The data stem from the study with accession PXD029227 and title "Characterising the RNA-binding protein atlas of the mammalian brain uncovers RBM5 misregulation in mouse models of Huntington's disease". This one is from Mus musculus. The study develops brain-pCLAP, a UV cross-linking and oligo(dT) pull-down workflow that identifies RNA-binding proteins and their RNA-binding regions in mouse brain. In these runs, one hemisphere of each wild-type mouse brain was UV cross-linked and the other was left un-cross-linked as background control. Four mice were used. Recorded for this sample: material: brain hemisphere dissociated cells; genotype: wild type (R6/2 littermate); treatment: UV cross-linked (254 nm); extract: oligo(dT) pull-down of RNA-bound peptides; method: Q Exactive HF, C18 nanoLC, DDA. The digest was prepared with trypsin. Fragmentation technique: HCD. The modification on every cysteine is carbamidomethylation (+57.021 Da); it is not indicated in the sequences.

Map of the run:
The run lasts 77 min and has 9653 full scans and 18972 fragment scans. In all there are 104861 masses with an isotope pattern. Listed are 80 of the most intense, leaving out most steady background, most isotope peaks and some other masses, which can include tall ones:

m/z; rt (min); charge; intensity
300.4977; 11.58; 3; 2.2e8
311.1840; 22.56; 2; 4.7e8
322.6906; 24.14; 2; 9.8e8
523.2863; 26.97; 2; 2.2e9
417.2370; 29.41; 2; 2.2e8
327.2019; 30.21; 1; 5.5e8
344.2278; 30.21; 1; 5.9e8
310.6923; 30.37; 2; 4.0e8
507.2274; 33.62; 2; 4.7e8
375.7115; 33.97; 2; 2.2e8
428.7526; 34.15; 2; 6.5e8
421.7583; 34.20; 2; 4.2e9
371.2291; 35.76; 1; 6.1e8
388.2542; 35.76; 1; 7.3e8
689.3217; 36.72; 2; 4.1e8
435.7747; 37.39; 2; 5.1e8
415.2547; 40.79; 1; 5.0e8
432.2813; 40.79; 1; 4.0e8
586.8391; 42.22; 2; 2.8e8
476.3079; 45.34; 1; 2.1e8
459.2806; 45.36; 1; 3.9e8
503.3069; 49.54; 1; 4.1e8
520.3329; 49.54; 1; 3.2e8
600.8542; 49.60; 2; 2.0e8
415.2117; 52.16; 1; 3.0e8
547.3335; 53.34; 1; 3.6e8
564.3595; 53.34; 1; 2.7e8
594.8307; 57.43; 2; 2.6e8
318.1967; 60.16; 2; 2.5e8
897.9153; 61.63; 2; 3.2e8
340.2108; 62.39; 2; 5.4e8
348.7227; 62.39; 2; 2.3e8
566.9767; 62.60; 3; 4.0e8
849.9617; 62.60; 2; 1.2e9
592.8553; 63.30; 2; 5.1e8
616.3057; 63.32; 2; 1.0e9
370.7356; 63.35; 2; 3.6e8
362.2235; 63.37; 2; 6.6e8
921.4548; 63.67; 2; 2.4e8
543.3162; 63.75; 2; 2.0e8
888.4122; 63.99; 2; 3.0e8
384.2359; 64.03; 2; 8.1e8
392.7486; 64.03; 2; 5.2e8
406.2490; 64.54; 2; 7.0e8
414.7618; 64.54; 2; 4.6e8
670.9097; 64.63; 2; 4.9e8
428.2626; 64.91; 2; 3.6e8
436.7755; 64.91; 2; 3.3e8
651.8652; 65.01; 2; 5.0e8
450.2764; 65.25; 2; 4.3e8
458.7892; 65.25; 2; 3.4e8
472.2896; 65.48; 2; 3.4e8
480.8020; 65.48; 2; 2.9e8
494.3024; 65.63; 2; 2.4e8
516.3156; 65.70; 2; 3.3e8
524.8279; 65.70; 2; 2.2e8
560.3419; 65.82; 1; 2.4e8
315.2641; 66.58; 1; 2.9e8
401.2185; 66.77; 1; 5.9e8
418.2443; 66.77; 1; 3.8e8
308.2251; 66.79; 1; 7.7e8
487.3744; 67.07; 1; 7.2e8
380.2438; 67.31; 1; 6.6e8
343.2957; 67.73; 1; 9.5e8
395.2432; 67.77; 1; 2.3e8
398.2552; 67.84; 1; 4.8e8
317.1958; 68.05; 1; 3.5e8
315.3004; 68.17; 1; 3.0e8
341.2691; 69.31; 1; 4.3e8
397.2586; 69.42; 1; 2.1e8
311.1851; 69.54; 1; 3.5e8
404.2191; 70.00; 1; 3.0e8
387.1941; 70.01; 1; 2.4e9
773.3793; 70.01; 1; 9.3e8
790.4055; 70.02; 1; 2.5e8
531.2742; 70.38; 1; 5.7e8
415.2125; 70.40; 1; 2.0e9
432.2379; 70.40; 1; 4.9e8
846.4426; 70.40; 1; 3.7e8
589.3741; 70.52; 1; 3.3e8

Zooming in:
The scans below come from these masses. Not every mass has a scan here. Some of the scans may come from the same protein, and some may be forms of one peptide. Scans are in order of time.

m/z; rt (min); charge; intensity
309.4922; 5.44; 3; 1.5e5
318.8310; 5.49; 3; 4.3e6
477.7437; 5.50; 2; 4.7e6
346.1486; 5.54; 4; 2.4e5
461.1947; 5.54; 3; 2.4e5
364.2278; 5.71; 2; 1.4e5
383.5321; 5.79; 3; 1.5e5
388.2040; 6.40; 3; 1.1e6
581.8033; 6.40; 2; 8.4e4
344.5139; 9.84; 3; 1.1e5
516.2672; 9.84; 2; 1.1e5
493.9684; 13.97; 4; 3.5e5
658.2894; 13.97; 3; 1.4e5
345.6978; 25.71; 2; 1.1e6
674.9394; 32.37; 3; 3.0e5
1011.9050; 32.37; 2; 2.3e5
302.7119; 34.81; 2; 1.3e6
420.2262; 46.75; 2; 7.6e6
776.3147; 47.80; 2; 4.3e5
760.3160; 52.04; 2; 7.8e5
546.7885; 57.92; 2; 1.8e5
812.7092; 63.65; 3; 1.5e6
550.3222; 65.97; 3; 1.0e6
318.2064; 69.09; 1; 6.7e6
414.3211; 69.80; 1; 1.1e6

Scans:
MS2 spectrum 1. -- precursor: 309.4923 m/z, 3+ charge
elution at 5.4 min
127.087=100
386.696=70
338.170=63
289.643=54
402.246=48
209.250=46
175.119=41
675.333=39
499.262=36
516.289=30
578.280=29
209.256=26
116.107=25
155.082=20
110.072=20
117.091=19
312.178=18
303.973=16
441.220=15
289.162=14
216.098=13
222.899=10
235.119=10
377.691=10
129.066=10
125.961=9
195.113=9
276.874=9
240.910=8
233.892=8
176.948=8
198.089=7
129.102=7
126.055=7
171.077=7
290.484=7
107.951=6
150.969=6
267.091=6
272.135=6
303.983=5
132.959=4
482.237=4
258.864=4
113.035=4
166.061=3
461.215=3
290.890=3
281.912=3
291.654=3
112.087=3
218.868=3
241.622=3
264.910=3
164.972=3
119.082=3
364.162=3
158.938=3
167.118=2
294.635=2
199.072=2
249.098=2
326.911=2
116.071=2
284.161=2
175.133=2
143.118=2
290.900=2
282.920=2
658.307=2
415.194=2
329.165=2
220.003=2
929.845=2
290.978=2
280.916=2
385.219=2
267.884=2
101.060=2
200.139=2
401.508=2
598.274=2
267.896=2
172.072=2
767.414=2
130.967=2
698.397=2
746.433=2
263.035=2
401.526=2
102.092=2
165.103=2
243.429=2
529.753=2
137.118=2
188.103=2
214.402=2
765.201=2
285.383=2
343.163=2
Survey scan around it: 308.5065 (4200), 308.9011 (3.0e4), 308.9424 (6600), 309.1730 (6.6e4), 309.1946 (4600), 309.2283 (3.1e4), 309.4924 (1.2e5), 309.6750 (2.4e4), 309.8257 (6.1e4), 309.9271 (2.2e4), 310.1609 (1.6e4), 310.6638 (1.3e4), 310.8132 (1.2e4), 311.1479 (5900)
Rank 1: GPPPHEHR
Estimated probability: 99%
Runners-up: -
Peak labels:
110.072: imm(H)
112.087: imm(R-NH3)
127.087: a2
155.082: b2
167.118: internal PP-CO
175.119: y1
195.113: internal PP
235.119: internal PH
289.643: y4^2+
290.484: y7^3+
312.178: y2
329.165: y5-H2O^2+
338.170: y5^2+
364.162: internal PHE
377.691: y6-H2O^2+
386.696: y6^2+
441.220: y3
461.215: internal PPHE
578.280: y4
598.274: internal PPHEH
658.307: y5-NH3
675.333: y5

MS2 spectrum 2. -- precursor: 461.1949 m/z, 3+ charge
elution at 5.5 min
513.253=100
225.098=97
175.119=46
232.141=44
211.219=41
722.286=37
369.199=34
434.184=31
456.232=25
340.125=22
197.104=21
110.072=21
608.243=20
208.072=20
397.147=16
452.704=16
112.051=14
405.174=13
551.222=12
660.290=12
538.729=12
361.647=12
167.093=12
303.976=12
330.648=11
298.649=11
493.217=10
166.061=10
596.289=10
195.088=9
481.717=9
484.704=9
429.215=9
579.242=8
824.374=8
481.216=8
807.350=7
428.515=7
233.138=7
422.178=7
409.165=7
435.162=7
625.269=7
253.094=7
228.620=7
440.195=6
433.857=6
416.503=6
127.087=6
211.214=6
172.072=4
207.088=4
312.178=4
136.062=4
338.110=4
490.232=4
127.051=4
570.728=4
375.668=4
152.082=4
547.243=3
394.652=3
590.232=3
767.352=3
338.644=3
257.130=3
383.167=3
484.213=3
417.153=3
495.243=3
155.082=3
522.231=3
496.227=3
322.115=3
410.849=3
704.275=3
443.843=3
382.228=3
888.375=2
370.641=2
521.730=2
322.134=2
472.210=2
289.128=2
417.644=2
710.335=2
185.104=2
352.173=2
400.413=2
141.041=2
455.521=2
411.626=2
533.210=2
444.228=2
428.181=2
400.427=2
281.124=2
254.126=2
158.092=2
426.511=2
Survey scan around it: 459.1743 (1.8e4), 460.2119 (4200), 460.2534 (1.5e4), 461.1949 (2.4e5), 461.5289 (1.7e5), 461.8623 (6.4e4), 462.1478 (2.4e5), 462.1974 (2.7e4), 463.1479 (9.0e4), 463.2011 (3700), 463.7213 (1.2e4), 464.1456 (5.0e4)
Rank 1: SHDGPGGNM[+15.9949]GSGHR
Estimated probability: 99%
Runners-up: -
Peak labels:
110.072: imm(H)
127.087: internal GP-CO
155.082: internal GP
158.092: y1-NH3
167.093: internal GH-CO
172.072: internal GN
175.119: y1
185.104: y3^2+
195.088: internal GH
197.104: a2
207.088: b2-H2O
225.098: b2
228.620: y4^2+
253.094: internal HD
257.130: y5^2+
298.649: y6-CH4SO^2+
312.178: y2
322.115: b3-H2O
322.134: y6-NH3^2+
330.648: y6^2+
340.125: b3
352.173: y3-NH3
361.647: b8^2+
369.199: y3
397.147: b4
435.162: b9^2+
455.521: p-NH3^3+
456.232: y4
484.213: y10-H2O^2+
484.704: y10-NH3^2+
493.217: y10^2+
495.243: y5-H2O
496.227: y5-NH3
513.253: y5
521.730: y11^2+
522.231: y11^2+ iso1
533.210: b6-H2O
547.243: y12-CH4SO^2+
551.222: b6
570.728: y12-NH3^2+
579.242: y12^2+
590.232: b7-H2O
596.289: y6-CH4SO
608.243: b7
660.290: y6
704.275: b8-H2O
710.335: y7-CH4SO
722.286: b8
767.352: y8-CH4SO
824.374: y9-CH4SO
888.375: y9

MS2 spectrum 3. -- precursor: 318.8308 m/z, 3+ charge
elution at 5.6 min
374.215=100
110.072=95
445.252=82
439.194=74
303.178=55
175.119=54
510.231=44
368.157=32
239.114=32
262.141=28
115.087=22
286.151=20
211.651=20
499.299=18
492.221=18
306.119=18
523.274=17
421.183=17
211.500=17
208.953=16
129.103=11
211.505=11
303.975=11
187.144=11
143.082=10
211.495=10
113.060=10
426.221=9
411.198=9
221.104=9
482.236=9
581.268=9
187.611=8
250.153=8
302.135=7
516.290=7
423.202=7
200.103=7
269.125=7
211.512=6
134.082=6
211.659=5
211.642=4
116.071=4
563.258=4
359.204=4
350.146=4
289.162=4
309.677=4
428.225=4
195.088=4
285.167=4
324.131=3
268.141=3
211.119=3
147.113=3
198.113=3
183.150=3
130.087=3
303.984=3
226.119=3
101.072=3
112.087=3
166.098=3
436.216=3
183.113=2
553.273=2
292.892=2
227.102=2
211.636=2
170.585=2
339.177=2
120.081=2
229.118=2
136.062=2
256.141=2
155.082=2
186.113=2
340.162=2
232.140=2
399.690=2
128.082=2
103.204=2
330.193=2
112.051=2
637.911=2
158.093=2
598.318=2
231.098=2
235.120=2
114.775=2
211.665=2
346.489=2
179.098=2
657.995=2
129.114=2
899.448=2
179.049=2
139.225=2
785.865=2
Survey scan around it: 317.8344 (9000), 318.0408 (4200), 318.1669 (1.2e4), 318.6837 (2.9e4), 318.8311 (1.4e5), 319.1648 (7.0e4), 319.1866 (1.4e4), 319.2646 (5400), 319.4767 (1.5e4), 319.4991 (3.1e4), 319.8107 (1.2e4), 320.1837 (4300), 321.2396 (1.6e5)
Rank 1: HTEAAAAQR
Estimated probability: 99%
Runners-up: -
Peak labels:
101.072: imm(Q)
110.072: imm(H)
112.087: imm(R-NH3)
115.087: internal AA-CO
129.114: imm(R)
143.082: internal AA
158.093: y1-NH3
175.119: y1
179.098: y3-NH3^2+
187.611: y3^2+
200.103: internal AQ
211.119: a2
221.104: b2-H2O
231.098: internal TE
239.114: b2
285.167: y2-H2O
286.151: y2-NH3
302.135: internal TEA
303.178: y2
340.162: a3
350.146: b3-H2O
368.157: b3
374.215: y3
411.198: a4
421.183: b4-H2O
428.225: y4-NH3
439.194: b4
445.252: y4
482.236: a5
492.221: b5-H2O
510.231: b5
516.290: y5
553.273: a6
563.258: b6-H2O
581.268: b6

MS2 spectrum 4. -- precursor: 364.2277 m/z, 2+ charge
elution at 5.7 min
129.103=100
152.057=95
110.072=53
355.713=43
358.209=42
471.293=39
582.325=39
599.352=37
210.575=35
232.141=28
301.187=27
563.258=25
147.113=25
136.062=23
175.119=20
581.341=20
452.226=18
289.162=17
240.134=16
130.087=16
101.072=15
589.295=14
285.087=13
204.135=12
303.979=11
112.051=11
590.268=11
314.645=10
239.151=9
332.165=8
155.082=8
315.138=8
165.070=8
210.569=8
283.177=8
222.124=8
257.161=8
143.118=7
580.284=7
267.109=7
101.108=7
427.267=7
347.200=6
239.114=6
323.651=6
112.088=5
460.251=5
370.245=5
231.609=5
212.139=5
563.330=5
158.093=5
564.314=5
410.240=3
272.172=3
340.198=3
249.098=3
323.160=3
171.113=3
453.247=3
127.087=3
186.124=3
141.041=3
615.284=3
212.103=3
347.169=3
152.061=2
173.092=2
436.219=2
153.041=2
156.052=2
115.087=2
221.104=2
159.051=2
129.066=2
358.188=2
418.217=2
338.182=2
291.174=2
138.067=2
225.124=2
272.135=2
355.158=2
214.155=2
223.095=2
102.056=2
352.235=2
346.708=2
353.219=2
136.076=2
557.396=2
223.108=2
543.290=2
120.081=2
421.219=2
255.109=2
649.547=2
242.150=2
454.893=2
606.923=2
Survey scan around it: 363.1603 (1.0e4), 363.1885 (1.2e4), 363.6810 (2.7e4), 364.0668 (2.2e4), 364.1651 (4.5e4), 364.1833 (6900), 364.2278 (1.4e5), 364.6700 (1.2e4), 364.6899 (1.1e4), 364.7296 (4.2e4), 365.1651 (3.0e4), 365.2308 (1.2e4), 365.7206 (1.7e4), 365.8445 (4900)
Rank 1: KQLGPGK
Estimated probability: 99%
Runners-up: -
Peak labels:
101.072: imm(Q)
101.108: a1
129.103: y1-H2O
130.087: y1-NH3
147.113: y1
186.124: y2-H2O
204.135: y2
212.103: internal GPG
239.151: b2-H2O
240.134: b2-NH3
257.161: b2
283.177: y3-H2O
291.174: b6^2+
301.187: y3
340.198: y4-H2O
352.235: b3-H2O
353.219: b3-NH3
355.713: p-NH3^2+
358.209: y4
370.245: b3
410.240: b4-NH3
427.267: b4
471.293: y5
563.330: b6-H2O
564.314: b6-NH3
581.341: b6
582.325: y6-NH3
599.352: y6

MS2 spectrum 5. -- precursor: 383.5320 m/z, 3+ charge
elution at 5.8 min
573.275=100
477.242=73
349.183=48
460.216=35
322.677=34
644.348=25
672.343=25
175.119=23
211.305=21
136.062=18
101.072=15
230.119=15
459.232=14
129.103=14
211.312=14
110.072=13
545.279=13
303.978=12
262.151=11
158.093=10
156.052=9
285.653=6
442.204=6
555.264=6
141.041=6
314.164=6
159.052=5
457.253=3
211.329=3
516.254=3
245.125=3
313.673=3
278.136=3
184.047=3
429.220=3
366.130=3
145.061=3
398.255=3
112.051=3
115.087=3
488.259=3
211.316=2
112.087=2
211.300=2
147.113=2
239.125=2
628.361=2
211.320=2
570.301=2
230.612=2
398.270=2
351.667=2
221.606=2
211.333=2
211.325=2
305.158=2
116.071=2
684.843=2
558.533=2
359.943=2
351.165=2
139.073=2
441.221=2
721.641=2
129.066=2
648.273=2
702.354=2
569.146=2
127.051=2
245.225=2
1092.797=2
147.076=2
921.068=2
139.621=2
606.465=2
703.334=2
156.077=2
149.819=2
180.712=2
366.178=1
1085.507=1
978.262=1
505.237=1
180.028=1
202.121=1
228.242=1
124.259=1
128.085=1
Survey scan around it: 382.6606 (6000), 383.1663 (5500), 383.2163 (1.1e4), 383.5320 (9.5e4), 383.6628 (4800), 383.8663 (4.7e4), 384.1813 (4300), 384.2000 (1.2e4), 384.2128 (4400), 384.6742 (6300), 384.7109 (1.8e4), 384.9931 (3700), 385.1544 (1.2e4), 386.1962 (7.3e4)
Rank 1: SGR[+14.0157]GGSGVQSSR
Estimated probability: 75%
Runners-up: -
Peak labels:
101.072: imm(Q)
112.087: imm(R-NH3)
127.051: b2-H2O
145.061: b2
158.093: b3^2+
175.119: y1
230.119: y4-H2O^2+
230.612: y4-NH3^2+
239.125: y4^2+
245.125: y2-NH3
262.151: y2
278.136: b7-H2O^2+
349.183: y3
429.220: b5
459.232: y4-H2O
460.216: y4-NH3
477.242: y4
488.259: a6
516.254: b6
545.279: a7
555.264: b7-H2O
573.275: b7
644.348: a8
672.343: b8
702.354: y7-H2O
703.334: y7-NH3

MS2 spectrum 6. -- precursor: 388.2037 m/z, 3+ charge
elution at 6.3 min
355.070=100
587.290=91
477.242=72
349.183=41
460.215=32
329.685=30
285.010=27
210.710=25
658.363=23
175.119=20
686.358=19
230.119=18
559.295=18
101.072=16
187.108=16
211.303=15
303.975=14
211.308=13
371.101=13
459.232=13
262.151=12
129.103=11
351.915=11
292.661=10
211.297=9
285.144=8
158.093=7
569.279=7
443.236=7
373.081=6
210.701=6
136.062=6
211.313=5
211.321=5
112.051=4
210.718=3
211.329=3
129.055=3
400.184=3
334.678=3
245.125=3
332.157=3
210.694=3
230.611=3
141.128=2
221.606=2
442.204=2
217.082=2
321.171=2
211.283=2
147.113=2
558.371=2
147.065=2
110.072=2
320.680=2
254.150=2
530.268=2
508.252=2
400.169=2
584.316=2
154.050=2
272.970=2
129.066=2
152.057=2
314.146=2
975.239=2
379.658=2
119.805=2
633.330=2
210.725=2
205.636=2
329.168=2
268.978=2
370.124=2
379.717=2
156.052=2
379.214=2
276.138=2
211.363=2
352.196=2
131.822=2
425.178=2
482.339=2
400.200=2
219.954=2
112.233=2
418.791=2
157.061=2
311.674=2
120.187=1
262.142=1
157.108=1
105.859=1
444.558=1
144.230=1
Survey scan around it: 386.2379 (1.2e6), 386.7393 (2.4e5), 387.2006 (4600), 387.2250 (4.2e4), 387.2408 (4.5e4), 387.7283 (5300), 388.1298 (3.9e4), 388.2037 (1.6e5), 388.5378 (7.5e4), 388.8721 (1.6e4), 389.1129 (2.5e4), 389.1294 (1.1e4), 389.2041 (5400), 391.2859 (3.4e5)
Rank 1: SGR[+28.0313]GGSGVQSSR
Estimated probability: 85%
Runners-up: -
Peak labels:
101.072: imm(Q)
157.108: y1-H2O
158.093: y1-NH3
175.119: y1
230.119: y4-H2O^2+
230.611: y4-NH3^2+
245.125: y2-NH3
262.151: y2
285.144: b7-H2O^2+
332.157: y3-NH3
334.678: b8-H2O^2+
349.183: y3
443.236: b5
459.232: y4-H2O
460.215: y4-NH3
477.242: y4
530.268: b6
559.295: a7
569.279: b7-H2O
587.290: b7
633.330: y6
658.363: a8
686.358: b8

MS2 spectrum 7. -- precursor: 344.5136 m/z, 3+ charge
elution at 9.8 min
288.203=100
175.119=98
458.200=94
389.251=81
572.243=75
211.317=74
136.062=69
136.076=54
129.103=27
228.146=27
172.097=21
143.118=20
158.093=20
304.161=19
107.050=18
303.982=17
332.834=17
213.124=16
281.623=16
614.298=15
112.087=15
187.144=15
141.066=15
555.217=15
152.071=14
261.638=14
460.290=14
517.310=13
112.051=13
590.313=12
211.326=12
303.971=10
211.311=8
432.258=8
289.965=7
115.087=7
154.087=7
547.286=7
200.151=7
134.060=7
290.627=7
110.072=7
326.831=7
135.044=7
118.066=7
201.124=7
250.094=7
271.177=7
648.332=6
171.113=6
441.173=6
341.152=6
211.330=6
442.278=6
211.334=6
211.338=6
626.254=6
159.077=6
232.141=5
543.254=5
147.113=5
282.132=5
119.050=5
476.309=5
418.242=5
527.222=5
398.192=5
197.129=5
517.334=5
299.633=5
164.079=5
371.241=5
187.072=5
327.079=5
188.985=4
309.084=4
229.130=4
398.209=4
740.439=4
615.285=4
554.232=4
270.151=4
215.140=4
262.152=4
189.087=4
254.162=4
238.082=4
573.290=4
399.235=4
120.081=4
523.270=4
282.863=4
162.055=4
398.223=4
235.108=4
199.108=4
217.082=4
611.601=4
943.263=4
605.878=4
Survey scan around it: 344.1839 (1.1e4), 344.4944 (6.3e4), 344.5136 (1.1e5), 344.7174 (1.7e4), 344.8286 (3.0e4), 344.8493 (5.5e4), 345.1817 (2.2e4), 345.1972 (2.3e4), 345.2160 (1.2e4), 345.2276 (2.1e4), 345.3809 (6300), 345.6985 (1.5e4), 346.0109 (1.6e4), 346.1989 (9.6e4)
Rank 1: RADDNATIR
Estimated probability: 99%
Runners-up: -
Peak labels:
112.087: imm(R-NH3)
158.093: y1-NH3
159.077: internal AD-CO
175.119: y1
187.072: internal AD
187.144: internal TI-CO
197.129: internal TI-H2O
200.151: a2
215.140: internal TI
228.146: b2
271.177: y2-NH3
288.203: y2
371.241: y3-H2O
389.251: y3
441.173: b4-NH3
442.278: y4-H2O
458.200: b4
460.290: y4
554.232: b5-H2O
555.217: b5-NH3
572.243: b5
626.254: b6-NH3

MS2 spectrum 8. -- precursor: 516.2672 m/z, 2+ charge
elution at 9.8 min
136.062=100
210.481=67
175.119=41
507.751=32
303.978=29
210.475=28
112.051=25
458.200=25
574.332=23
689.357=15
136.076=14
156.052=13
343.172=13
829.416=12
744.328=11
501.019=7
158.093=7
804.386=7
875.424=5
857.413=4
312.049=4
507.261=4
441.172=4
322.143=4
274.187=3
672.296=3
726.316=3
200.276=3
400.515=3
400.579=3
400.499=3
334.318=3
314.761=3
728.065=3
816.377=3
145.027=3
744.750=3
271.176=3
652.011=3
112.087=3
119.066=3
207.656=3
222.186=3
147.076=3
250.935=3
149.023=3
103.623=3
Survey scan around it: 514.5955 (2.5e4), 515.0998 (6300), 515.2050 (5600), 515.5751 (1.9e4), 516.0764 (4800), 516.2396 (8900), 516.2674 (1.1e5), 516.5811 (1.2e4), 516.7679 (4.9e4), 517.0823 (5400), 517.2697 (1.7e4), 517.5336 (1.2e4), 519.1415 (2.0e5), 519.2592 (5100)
Rank 1: RADDNATIR
Estimated probability: 99%
Runners-up: -
Peak labels:
112.087: imm(R-NH3)
158.093: y1-NH3
175.119: y1
271.176: y2-NH3
322.143: b6^2+
343.172: b3
441.172: b4-NH3
458.200: b4
507.261: p-H2O^2+
507.751: p-NH3^2+
574.332: y5
689.357: y6
726.316: b7-H2O
744.328: b7
804.386: y7
829.416: a8
857.413: b8
875.424: y8

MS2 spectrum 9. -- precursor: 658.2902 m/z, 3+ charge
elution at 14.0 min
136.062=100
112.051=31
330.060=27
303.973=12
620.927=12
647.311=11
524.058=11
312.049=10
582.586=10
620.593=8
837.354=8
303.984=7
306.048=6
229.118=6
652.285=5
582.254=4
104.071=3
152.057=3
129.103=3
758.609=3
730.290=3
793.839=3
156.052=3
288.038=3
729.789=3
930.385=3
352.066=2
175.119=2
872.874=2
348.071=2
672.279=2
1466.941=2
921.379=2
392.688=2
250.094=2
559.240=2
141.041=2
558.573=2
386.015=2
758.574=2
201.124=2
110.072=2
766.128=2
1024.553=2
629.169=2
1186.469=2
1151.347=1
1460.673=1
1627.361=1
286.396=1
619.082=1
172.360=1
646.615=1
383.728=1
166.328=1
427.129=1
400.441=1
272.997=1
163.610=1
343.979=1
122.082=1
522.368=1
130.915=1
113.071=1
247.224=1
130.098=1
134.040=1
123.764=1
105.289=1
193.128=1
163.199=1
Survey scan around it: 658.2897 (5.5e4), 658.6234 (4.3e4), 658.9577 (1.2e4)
Rank 1: IDASKN[+0.9840]EEDEGHSNSSPR
Estimated probability: 90%
Runners-up: -
Peak labels:
110.072: imm(H)
175.119: y1
201.124: a2
229.118: b2
392.688: y7^2+
558.573: y15^3+
582.254: y16^3+
620.593: y17^3+
620.927: y17^3+ iso1
647.311: y6
652.285: p-H2O^3+
672.279: y12^2+
729.789: y13^2+
730.290: y13^2+ iso1
793.839: y14^2+
837.354: y15^2+
872.874: y16^2+
921.379: y17-H2O^2+
930.385: y17^2+

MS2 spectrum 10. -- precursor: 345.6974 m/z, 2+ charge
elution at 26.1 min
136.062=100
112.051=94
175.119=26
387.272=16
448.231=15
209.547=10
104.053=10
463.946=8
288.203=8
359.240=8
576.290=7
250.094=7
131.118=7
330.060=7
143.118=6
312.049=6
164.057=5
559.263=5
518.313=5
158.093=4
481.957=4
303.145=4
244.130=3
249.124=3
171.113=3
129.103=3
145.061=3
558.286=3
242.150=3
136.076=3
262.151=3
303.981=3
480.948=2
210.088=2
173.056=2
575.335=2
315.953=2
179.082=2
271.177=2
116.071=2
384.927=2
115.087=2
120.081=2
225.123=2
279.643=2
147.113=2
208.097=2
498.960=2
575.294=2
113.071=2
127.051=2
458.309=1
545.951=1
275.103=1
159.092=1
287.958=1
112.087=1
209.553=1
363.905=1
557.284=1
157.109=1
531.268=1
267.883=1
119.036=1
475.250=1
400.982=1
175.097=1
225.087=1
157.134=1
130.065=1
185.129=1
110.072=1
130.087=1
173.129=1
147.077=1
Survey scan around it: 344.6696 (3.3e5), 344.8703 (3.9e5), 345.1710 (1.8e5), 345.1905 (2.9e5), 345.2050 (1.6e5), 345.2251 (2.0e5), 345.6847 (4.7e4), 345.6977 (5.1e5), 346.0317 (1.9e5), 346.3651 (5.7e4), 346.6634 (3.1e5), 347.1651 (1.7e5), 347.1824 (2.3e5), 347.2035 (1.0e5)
Rank 1: unidentified

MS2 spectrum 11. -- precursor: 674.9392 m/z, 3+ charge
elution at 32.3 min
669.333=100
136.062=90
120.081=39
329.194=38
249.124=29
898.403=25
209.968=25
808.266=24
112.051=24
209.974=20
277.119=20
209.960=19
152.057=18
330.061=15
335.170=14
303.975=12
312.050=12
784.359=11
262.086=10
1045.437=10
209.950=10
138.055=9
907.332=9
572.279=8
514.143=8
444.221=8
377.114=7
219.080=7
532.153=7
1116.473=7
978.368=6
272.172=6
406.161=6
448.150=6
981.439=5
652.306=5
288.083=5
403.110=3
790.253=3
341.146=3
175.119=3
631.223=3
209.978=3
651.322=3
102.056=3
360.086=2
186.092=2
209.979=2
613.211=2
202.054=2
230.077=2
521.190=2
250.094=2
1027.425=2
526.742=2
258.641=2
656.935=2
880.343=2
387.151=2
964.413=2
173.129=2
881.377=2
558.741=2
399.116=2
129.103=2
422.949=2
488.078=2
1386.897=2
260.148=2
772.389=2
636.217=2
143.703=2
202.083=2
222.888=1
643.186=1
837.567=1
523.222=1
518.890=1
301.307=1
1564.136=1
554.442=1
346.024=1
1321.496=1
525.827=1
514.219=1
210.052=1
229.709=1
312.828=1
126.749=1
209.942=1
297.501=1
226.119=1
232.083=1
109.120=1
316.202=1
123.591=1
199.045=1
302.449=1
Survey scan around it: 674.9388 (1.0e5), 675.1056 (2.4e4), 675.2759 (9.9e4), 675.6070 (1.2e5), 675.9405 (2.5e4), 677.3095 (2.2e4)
Rank 1: FEEDDGDVAM[+15.9949]NDPQDGPR
Estimated probability: 99%
Runners-up: -
Peak labels:
102.056: imm(E)
120.081: imm(F)
175.119: y1
202.083: internal ND-CO
219.080: internal AM[+15.9949]
226.119: internal PQ
230.077: internal ND
249.124: a2
262.086: internal M[+15.9949]N
272.172: y2
277.119: b2
288.083: internal DDG
329.194: y3
335.170: y6^2+
341.146: internal DPQ
377.114: internal M[+15.9949]ND
387.151: internal DGDV
403.110: internal DDGD
406.161: b3
444.221: y4
448.150: internal AM[+15.9949]ND
514.219: y9-H2O^2+
521.190: b4
523.222: y9^2+
526.742: y10-CH4SO^2+
558.741: y10^2+
572.279: y5
636.217: b5
651.322: y6-H2O
652.306: y6-NH3
669.333: y6
784.359: y7
790.253: b7-H2O
808.266: b7
881.377: y8-NH3
898.403: y8
907.332: b8
978.368: b9
981.439: y9-CH4SO
1027.425: y9-H2O
1045.437: y9
1116.473: y10

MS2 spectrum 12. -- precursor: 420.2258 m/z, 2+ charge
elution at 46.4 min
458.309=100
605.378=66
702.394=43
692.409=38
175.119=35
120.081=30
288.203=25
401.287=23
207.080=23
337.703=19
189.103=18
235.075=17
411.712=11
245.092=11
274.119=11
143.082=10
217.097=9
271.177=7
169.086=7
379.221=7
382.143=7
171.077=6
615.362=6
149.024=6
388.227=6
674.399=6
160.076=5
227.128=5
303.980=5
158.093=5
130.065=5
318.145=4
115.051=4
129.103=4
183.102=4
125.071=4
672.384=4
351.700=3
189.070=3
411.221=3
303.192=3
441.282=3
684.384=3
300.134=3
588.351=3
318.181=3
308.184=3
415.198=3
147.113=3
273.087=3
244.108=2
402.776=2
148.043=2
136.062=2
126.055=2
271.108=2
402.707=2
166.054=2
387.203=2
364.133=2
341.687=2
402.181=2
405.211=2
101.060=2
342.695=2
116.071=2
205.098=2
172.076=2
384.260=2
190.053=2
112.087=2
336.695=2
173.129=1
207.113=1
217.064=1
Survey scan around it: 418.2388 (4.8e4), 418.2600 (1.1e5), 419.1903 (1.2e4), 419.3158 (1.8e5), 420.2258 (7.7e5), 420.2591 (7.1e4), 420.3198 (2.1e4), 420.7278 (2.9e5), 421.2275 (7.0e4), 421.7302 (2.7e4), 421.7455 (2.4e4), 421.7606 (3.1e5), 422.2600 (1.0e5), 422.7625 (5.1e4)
Rank 1: M[+15.9949]SFGLLR
Estimated probability: 99%
Runners-up: -
Peak labels:
112.087: imm(R-NH3)
120.081: imm(F)
158.093: y1-NH3
171.077: b2-CH4SO
175.119: y1
205.098: internal FG
207.080: a2
217.064: b2-H2O
235.075: b2
271.177: y2-NH3
288.203: y2
303.192: y5^2+
318.145: b3-CH4SO
318.181: internal FGL
337.703: y6-H2O^2+
364.133: b3-H2O
382.143: b3
384.260: y3-NH3
388.227: p-CH4SO^2+
401.287: y3
405.211: internal SFGL
411.221: p-H2O^2+
411.712: p-NH3^2+
441.282: y4-NH3
458.309: y4
588.351: y5-NH3
605.378: y5
674.399: y6-H2O
692.409: y6

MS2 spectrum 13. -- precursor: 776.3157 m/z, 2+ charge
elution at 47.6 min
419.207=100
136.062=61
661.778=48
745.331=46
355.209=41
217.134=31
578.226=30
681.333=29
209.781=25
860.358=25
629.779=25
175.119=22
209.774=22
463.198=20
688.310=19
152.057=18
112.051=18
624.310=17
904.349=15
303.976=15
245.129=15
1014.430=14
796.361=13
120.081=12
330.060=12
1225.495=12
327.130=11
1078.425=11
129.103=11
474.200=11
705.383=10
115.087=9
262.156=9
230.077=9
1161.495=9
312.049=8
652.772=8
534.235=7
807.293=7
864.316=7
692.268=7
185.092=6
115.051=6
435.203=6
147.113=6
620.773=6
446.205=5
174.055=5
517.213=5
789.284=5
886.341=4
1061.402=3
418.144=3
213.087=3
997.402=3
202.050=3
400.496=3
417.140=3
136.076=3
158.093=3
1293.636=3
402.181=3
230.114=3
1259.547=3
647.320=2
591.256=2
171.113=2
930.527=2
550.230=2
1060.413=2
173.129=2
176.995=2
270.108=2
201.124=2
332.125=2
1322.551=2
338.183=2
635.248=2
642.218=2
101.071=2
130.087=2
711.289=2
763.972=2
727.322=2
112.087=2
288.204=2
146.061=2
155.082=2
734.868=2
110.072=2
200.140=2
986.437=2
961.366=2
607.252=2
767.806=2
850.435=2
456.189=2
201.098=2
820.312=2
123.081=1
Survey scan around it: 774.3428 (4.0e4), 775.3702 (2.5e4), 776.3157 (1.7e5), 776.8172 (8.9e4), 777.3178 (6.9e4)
Rank 1: GGDPFW[+31.9898]DGPGDPM[+15.9949]R
Estimated probability: 70%
Runners-up: GGDPFW[+31.9898]DGPGDP[+15.9949]MR (15%)
Peak labels for the leading candidate:
112.087: imm(R-NH3)
115.051: b2
120.081: imm(F)
155.082: internal GP
158.093: y1-NH3
175.119: y1
185.092: internal DP-CO
213.087: internal DP
217.134: internal PF-CO
230.077: b3
245.129: internal PF
270.108: internal GDP
327.130: b4
355.209: y3-CH4SO
402.181: y3-NH3
419.207: y3
446.205: a5
456.189: b5-H2O
463.198: internal PFW[+31.9898]
474.200: b5
517.213: y4-NH3
534.235: y4
578.226: internal DPFW[+31.9898]
591.256: y5
624.310: y6-CH4SO
629.779: y11-CH4SO^2+
635.248: internal PFW[+31.9898]DG
652.772: y11-H2O^2+
661.778: y11^2+
681.333: y7-CH4SO
688.310: y6
692.268: b6
727.322: y7-H2O
745.331: y7
767.806: p-NH3^2+
789.284: b7-H2O
796.361: y8-CH4SO
807.293: b7
860.358: y8
864.316: b8
961.366: b9
1014.430: y9-CH4SO
1060.413: y9-H2O
1061.402: y9-NH3
1078.425: y9
1161.495: y10-CH4SO
1225.495: y10
1322.551: y11

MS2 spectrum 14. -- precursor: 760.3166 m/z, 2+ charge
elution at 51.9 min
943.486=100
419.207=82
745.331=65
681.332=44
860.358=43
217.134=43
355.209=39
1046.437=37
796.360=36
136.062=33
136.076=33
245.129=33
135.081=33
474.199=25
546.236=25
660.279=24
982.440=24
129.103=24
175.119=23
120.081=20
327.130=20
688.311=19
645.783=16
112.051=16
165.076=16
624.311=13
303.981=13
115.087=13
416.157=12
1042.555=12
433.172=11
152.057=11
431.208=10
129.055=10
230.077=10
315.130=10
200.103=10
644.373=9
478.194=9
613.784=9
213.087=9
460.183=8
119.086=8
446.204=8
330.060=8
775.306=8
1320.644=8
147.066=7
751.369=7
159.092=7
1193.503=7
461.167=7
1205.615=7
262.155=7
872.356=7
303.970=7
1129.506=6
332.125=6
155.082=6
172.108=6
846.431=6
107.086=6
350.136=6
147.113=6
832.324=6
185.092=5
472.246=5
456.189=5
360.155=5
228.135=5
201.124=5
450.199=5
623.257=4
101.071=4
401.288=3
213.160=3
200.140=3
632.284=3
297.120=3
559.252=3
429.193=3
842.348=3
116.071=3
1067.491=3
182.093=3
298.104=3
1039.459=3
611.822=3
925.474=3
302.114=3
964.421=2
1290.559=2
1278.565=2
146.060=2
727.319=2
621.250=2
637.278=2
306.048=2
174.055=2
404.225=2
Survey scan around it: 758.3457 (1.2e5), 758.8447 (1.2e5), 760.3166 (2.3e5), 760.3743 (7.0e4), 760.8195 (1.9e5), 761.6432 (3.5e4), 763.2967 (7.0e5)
Rank 1: GGDPFWDGPGDPM[+15.9949]R
Estimated probability: 99%
Runners-up: -
Peak labels:
120.081: imm(F)
159.092: imm(W)
175.119: y1
230.077: b3
327.130: b4
355.209: y3-CH4SO
360.155: internal DPF
419.207: y3
431.208: internal PFW
446.204: a5
456.189: b5-H2O
474.199: b5
546.236: internal DPFW
613.784: y11-CH4SO^2+
624.311: y6-CH4SO
632.284: a6
645.783: y11^2+
660.279: b6
681.332: y7-CH4SO
688.311: y6
727.319: y7-H2O
745.331: y7
775.306: b7
796.360: y8-CH4SO
832.324: b8
842.348: y8-H2O
860.358: y8
982.440: y9-CH4SO
1046.437: y9
1129.506: y10-CH4SO
1193.503: y10
1290.559: y11

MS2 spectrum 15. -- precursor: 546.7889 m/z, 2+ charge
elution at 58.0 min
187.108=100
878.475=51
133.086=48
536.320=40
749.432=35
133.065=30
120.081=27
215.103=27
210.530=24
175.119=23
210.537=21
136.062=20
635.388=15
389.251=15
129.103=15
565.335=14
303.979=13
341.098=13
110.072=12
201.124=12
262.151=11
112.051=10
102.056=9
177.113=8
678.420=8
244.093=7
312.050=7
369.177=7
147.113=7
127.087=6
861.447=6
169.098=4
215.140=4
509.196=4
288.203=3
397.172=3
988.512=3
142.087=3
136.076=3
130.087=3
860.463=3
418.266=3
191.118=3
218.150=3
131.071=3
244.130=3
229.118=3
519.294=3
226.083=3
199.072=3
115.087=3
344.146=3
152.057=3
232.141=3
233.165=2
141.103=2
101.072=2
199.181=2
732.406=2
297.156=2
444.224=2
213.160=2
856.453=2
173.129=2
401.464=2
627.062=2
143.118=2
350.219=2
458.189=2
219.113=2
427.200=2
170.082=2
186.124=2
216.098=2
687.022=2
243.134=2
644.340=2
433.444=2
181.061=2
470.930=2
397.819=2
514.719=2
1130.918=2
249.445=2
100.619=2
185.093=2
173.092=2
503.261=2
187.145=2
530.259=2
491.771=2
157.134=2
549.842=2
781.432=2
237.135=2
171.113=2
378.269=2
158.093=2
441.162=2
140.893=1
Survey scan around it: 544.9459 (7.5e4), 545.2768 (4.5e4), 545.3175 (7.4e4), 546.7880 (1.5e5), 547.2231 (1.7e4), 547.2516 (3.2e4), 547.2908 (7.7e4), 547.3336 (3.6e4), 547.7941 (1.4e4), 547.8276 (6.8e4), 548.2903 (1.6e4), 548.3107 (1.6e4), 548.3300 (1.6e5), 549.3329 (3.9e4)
Rank 1: DVENVFTIR
Estimated probability: 99%
Runners-up: -
Peak labels:
102.056: imm(E)
120.081: imm(F)
158.093: y1-NH3
175.119: y1
187.108: a2
187.145: internal TI-CO
201.124: internal VE-CO
215.103: b2
215.140: internal TI
216.098: internal EN-CO
226.083: internal EN-H2O
229.118: internal VE
244.093: internal EN
288.203: y2
344.146: b3
389.251: y3
441.162: b4-NH3
458.189: b4
519.294: y4-NH3
536.320: y4
635.388: y5
732.406: y6-NH3
749.432: y6
860.463: y7-H2O
861.447: y7-NH3
878.475: y7

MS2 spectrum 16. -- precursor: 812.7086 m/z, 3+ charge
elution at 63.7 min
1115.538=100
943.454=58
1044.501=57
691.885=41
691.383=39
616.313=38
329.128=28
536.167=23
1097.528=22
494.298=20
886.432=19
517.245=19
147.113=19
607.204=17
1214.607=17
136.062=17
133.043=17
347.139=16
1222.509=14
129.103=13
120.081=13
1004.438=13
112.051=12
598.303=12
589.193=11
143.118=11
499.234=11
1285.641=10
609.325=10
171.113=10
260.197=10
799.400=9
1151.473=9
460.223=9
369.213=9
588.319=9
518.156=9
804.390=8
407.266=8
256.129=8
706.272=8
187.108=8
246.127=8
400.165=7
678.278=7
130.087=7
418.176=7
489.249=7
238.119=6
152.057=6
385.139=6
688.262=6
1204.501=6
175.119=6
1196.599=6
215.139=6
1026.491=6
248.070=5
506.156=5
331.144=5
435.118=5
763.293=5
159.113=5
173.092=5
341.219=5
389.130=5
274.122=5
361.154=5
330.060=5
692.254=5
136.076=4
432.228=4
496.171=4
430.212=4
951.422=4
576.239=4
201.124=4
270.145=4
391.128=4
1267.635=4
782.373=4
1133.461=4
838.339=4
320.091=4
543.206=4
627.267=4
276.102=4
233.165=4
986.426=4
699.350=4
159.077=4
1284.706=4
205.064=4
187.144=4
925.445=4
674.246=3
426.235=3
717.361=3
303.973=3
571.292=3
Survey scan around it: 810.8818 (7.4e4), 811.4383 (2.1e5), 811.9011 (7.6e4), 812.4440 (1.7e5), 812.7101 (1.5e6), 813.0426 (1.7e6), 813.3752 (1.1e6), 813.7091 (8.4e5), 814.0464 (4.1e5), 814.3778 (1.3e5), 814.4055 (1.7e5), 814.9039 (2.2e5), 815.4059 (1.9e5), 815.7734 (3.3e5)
Rank 1: VSCLGVTDDGM[+15.9949]AVATGSW[+3.9949]DSFLK
Estimated probability: 90%
Runners-up: -
Peak labels:
120.081: imm(F)
129.103: y1-H2O
130.087: y1-NH3
133.043: imm(C(cam))
143.118: internal LG-CO
147.113: y1
159.077: internal TG
159.113: a2
171.113: internal LG
173.092: internal AT
187.108: b2
201.124: internal VT
205.064: internal GM[+15.9949]
246.127: internal CL-CO
248.070: internal SC
260.197: y2
274.122: internal CL
276.102: internal GM[+15.9949]A
320.091: internal DGM[+15.9949]
329.128: b3-H2O
331.144: internal CLG
347.139: b3
361.154: internal SCL
389.130: internal TDDG
391.128: internal DGM[+15.9949]A
407.266: y3
418.176: internal SCLG
430.212: internal CLGV
432.228: a4
435.118: internal DDGM[+15.9949]
460.223: b4
489.249: a5
494.298: y4
499.234: b5-H2O
517.245: b5
588.319: a6
598.303: b6-H2O
609.325: y5
616.313: b6
699.350: b7-H2O
717.361: b7
782.373: y6-NH3
799.400: y6
886.432: y7
925.445: y8-H2O
943.454: y8
986.426: b10-H2O
1004.438: b10
1026.491: y9-H2O
1044.501: y9
1097.528: y10-H2O
1115.538: y10
1133.461: b11-H2O
1151.473: b11
1196.599: y11-H2O
1204.501: b12-H2O
1214.607: y11
1222.509: b12
1267.635: y12-H2O
1285.641: y12

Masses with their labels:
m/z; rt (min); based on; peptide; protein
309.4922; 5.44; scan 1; GPPPHEHR; Ppp1r10
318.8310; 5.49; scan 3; HTEAAAAQR; Hnrnpd
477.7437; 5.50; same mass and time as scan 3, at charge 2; HTEAAAAQR; Hnrnpd
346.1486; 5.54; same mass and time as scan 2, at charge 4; SHDGPGGNM[+15.9949]GSGHR; Ppp1r10
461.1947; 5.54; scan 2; SHDGPGGNM[+15.9949]GSGHR; Ppp1r10
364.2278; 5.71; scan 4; KQLGPGK; Slc1a2
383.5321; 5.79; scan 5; SGR[+14.0157]GGSGVQSSR (uncertain); Nxf1, if the peptide is right
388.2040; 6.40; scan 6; SGR[+28.0313]GGSGVQSSR; Nxf1
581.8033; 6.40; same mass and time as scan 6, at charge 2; SGR[+28.0313]GGSGVQSSR; Nxf1
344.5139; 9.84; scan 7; RADDNATIR; Eif3g
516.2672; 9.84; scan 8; RADDNATIR; Eif3g
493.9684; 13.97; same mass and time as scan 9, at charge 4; IDASKN[+0.9840]EEDEGHSNSSPR; Hnrnpd
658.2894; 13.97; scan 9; IDASKN[+0.9840]EEDEGHSNSSPR; Hnrnpd
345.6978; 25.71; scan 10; unlabelled; -
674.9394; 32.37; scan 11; FEEDDGDVAM[+15.9949]NDPQDGPR; Nxf1
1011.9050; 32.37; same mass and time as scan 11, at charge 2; FEEDDGDVAM[+15.9949]NDPQDGPR; Nxf1
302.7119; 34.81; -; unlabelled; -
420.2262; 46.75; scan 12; M[+15.9949]SFGLLR; Smdt1
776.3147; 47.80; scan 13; GGDPFW[+31.9898]DGPGDPM[+15.9949]R (site uncertain); Ppp1r10
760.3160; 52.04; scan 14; GGDPFWDGPGDPM[+15.9949]R; Ppp1r10
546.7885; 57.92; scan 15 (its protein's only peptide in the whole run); DVENVFTIR; Aifm3 (rests on one peptide)
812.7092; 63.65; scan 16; VSCLGVTDDGM[+15.9949]AVATGSW[+3.9949]DSFLK; Gnb2 (or a close relative)
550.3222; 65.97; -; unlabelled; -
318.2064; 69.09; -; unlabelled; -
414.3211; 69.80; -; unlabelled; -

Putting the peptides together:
- Scans 1, 2, 13 and 14: 3 peptides of Serine/threonine-protein phosphatase 1 regulatory subunit 10 (Ppp1r10, Q80W00). These scans cover residues 675-688, 767-780 and 824-831 of its 888 residues.
- Scans 3 and 9: 2 peptides of Heterogeneous nuclear ribonucleoprotein D0 (Hnrnpd, Q60668). These scans cover residues 68-94 of its 355 residues.
- Scans 6 and 11: 2 peptides of Nuclear RNA export factor 1 (Nxf1, Q99JX7). These scans cover residues 39-68 of its 618 residues. Scan 5 may belong here too.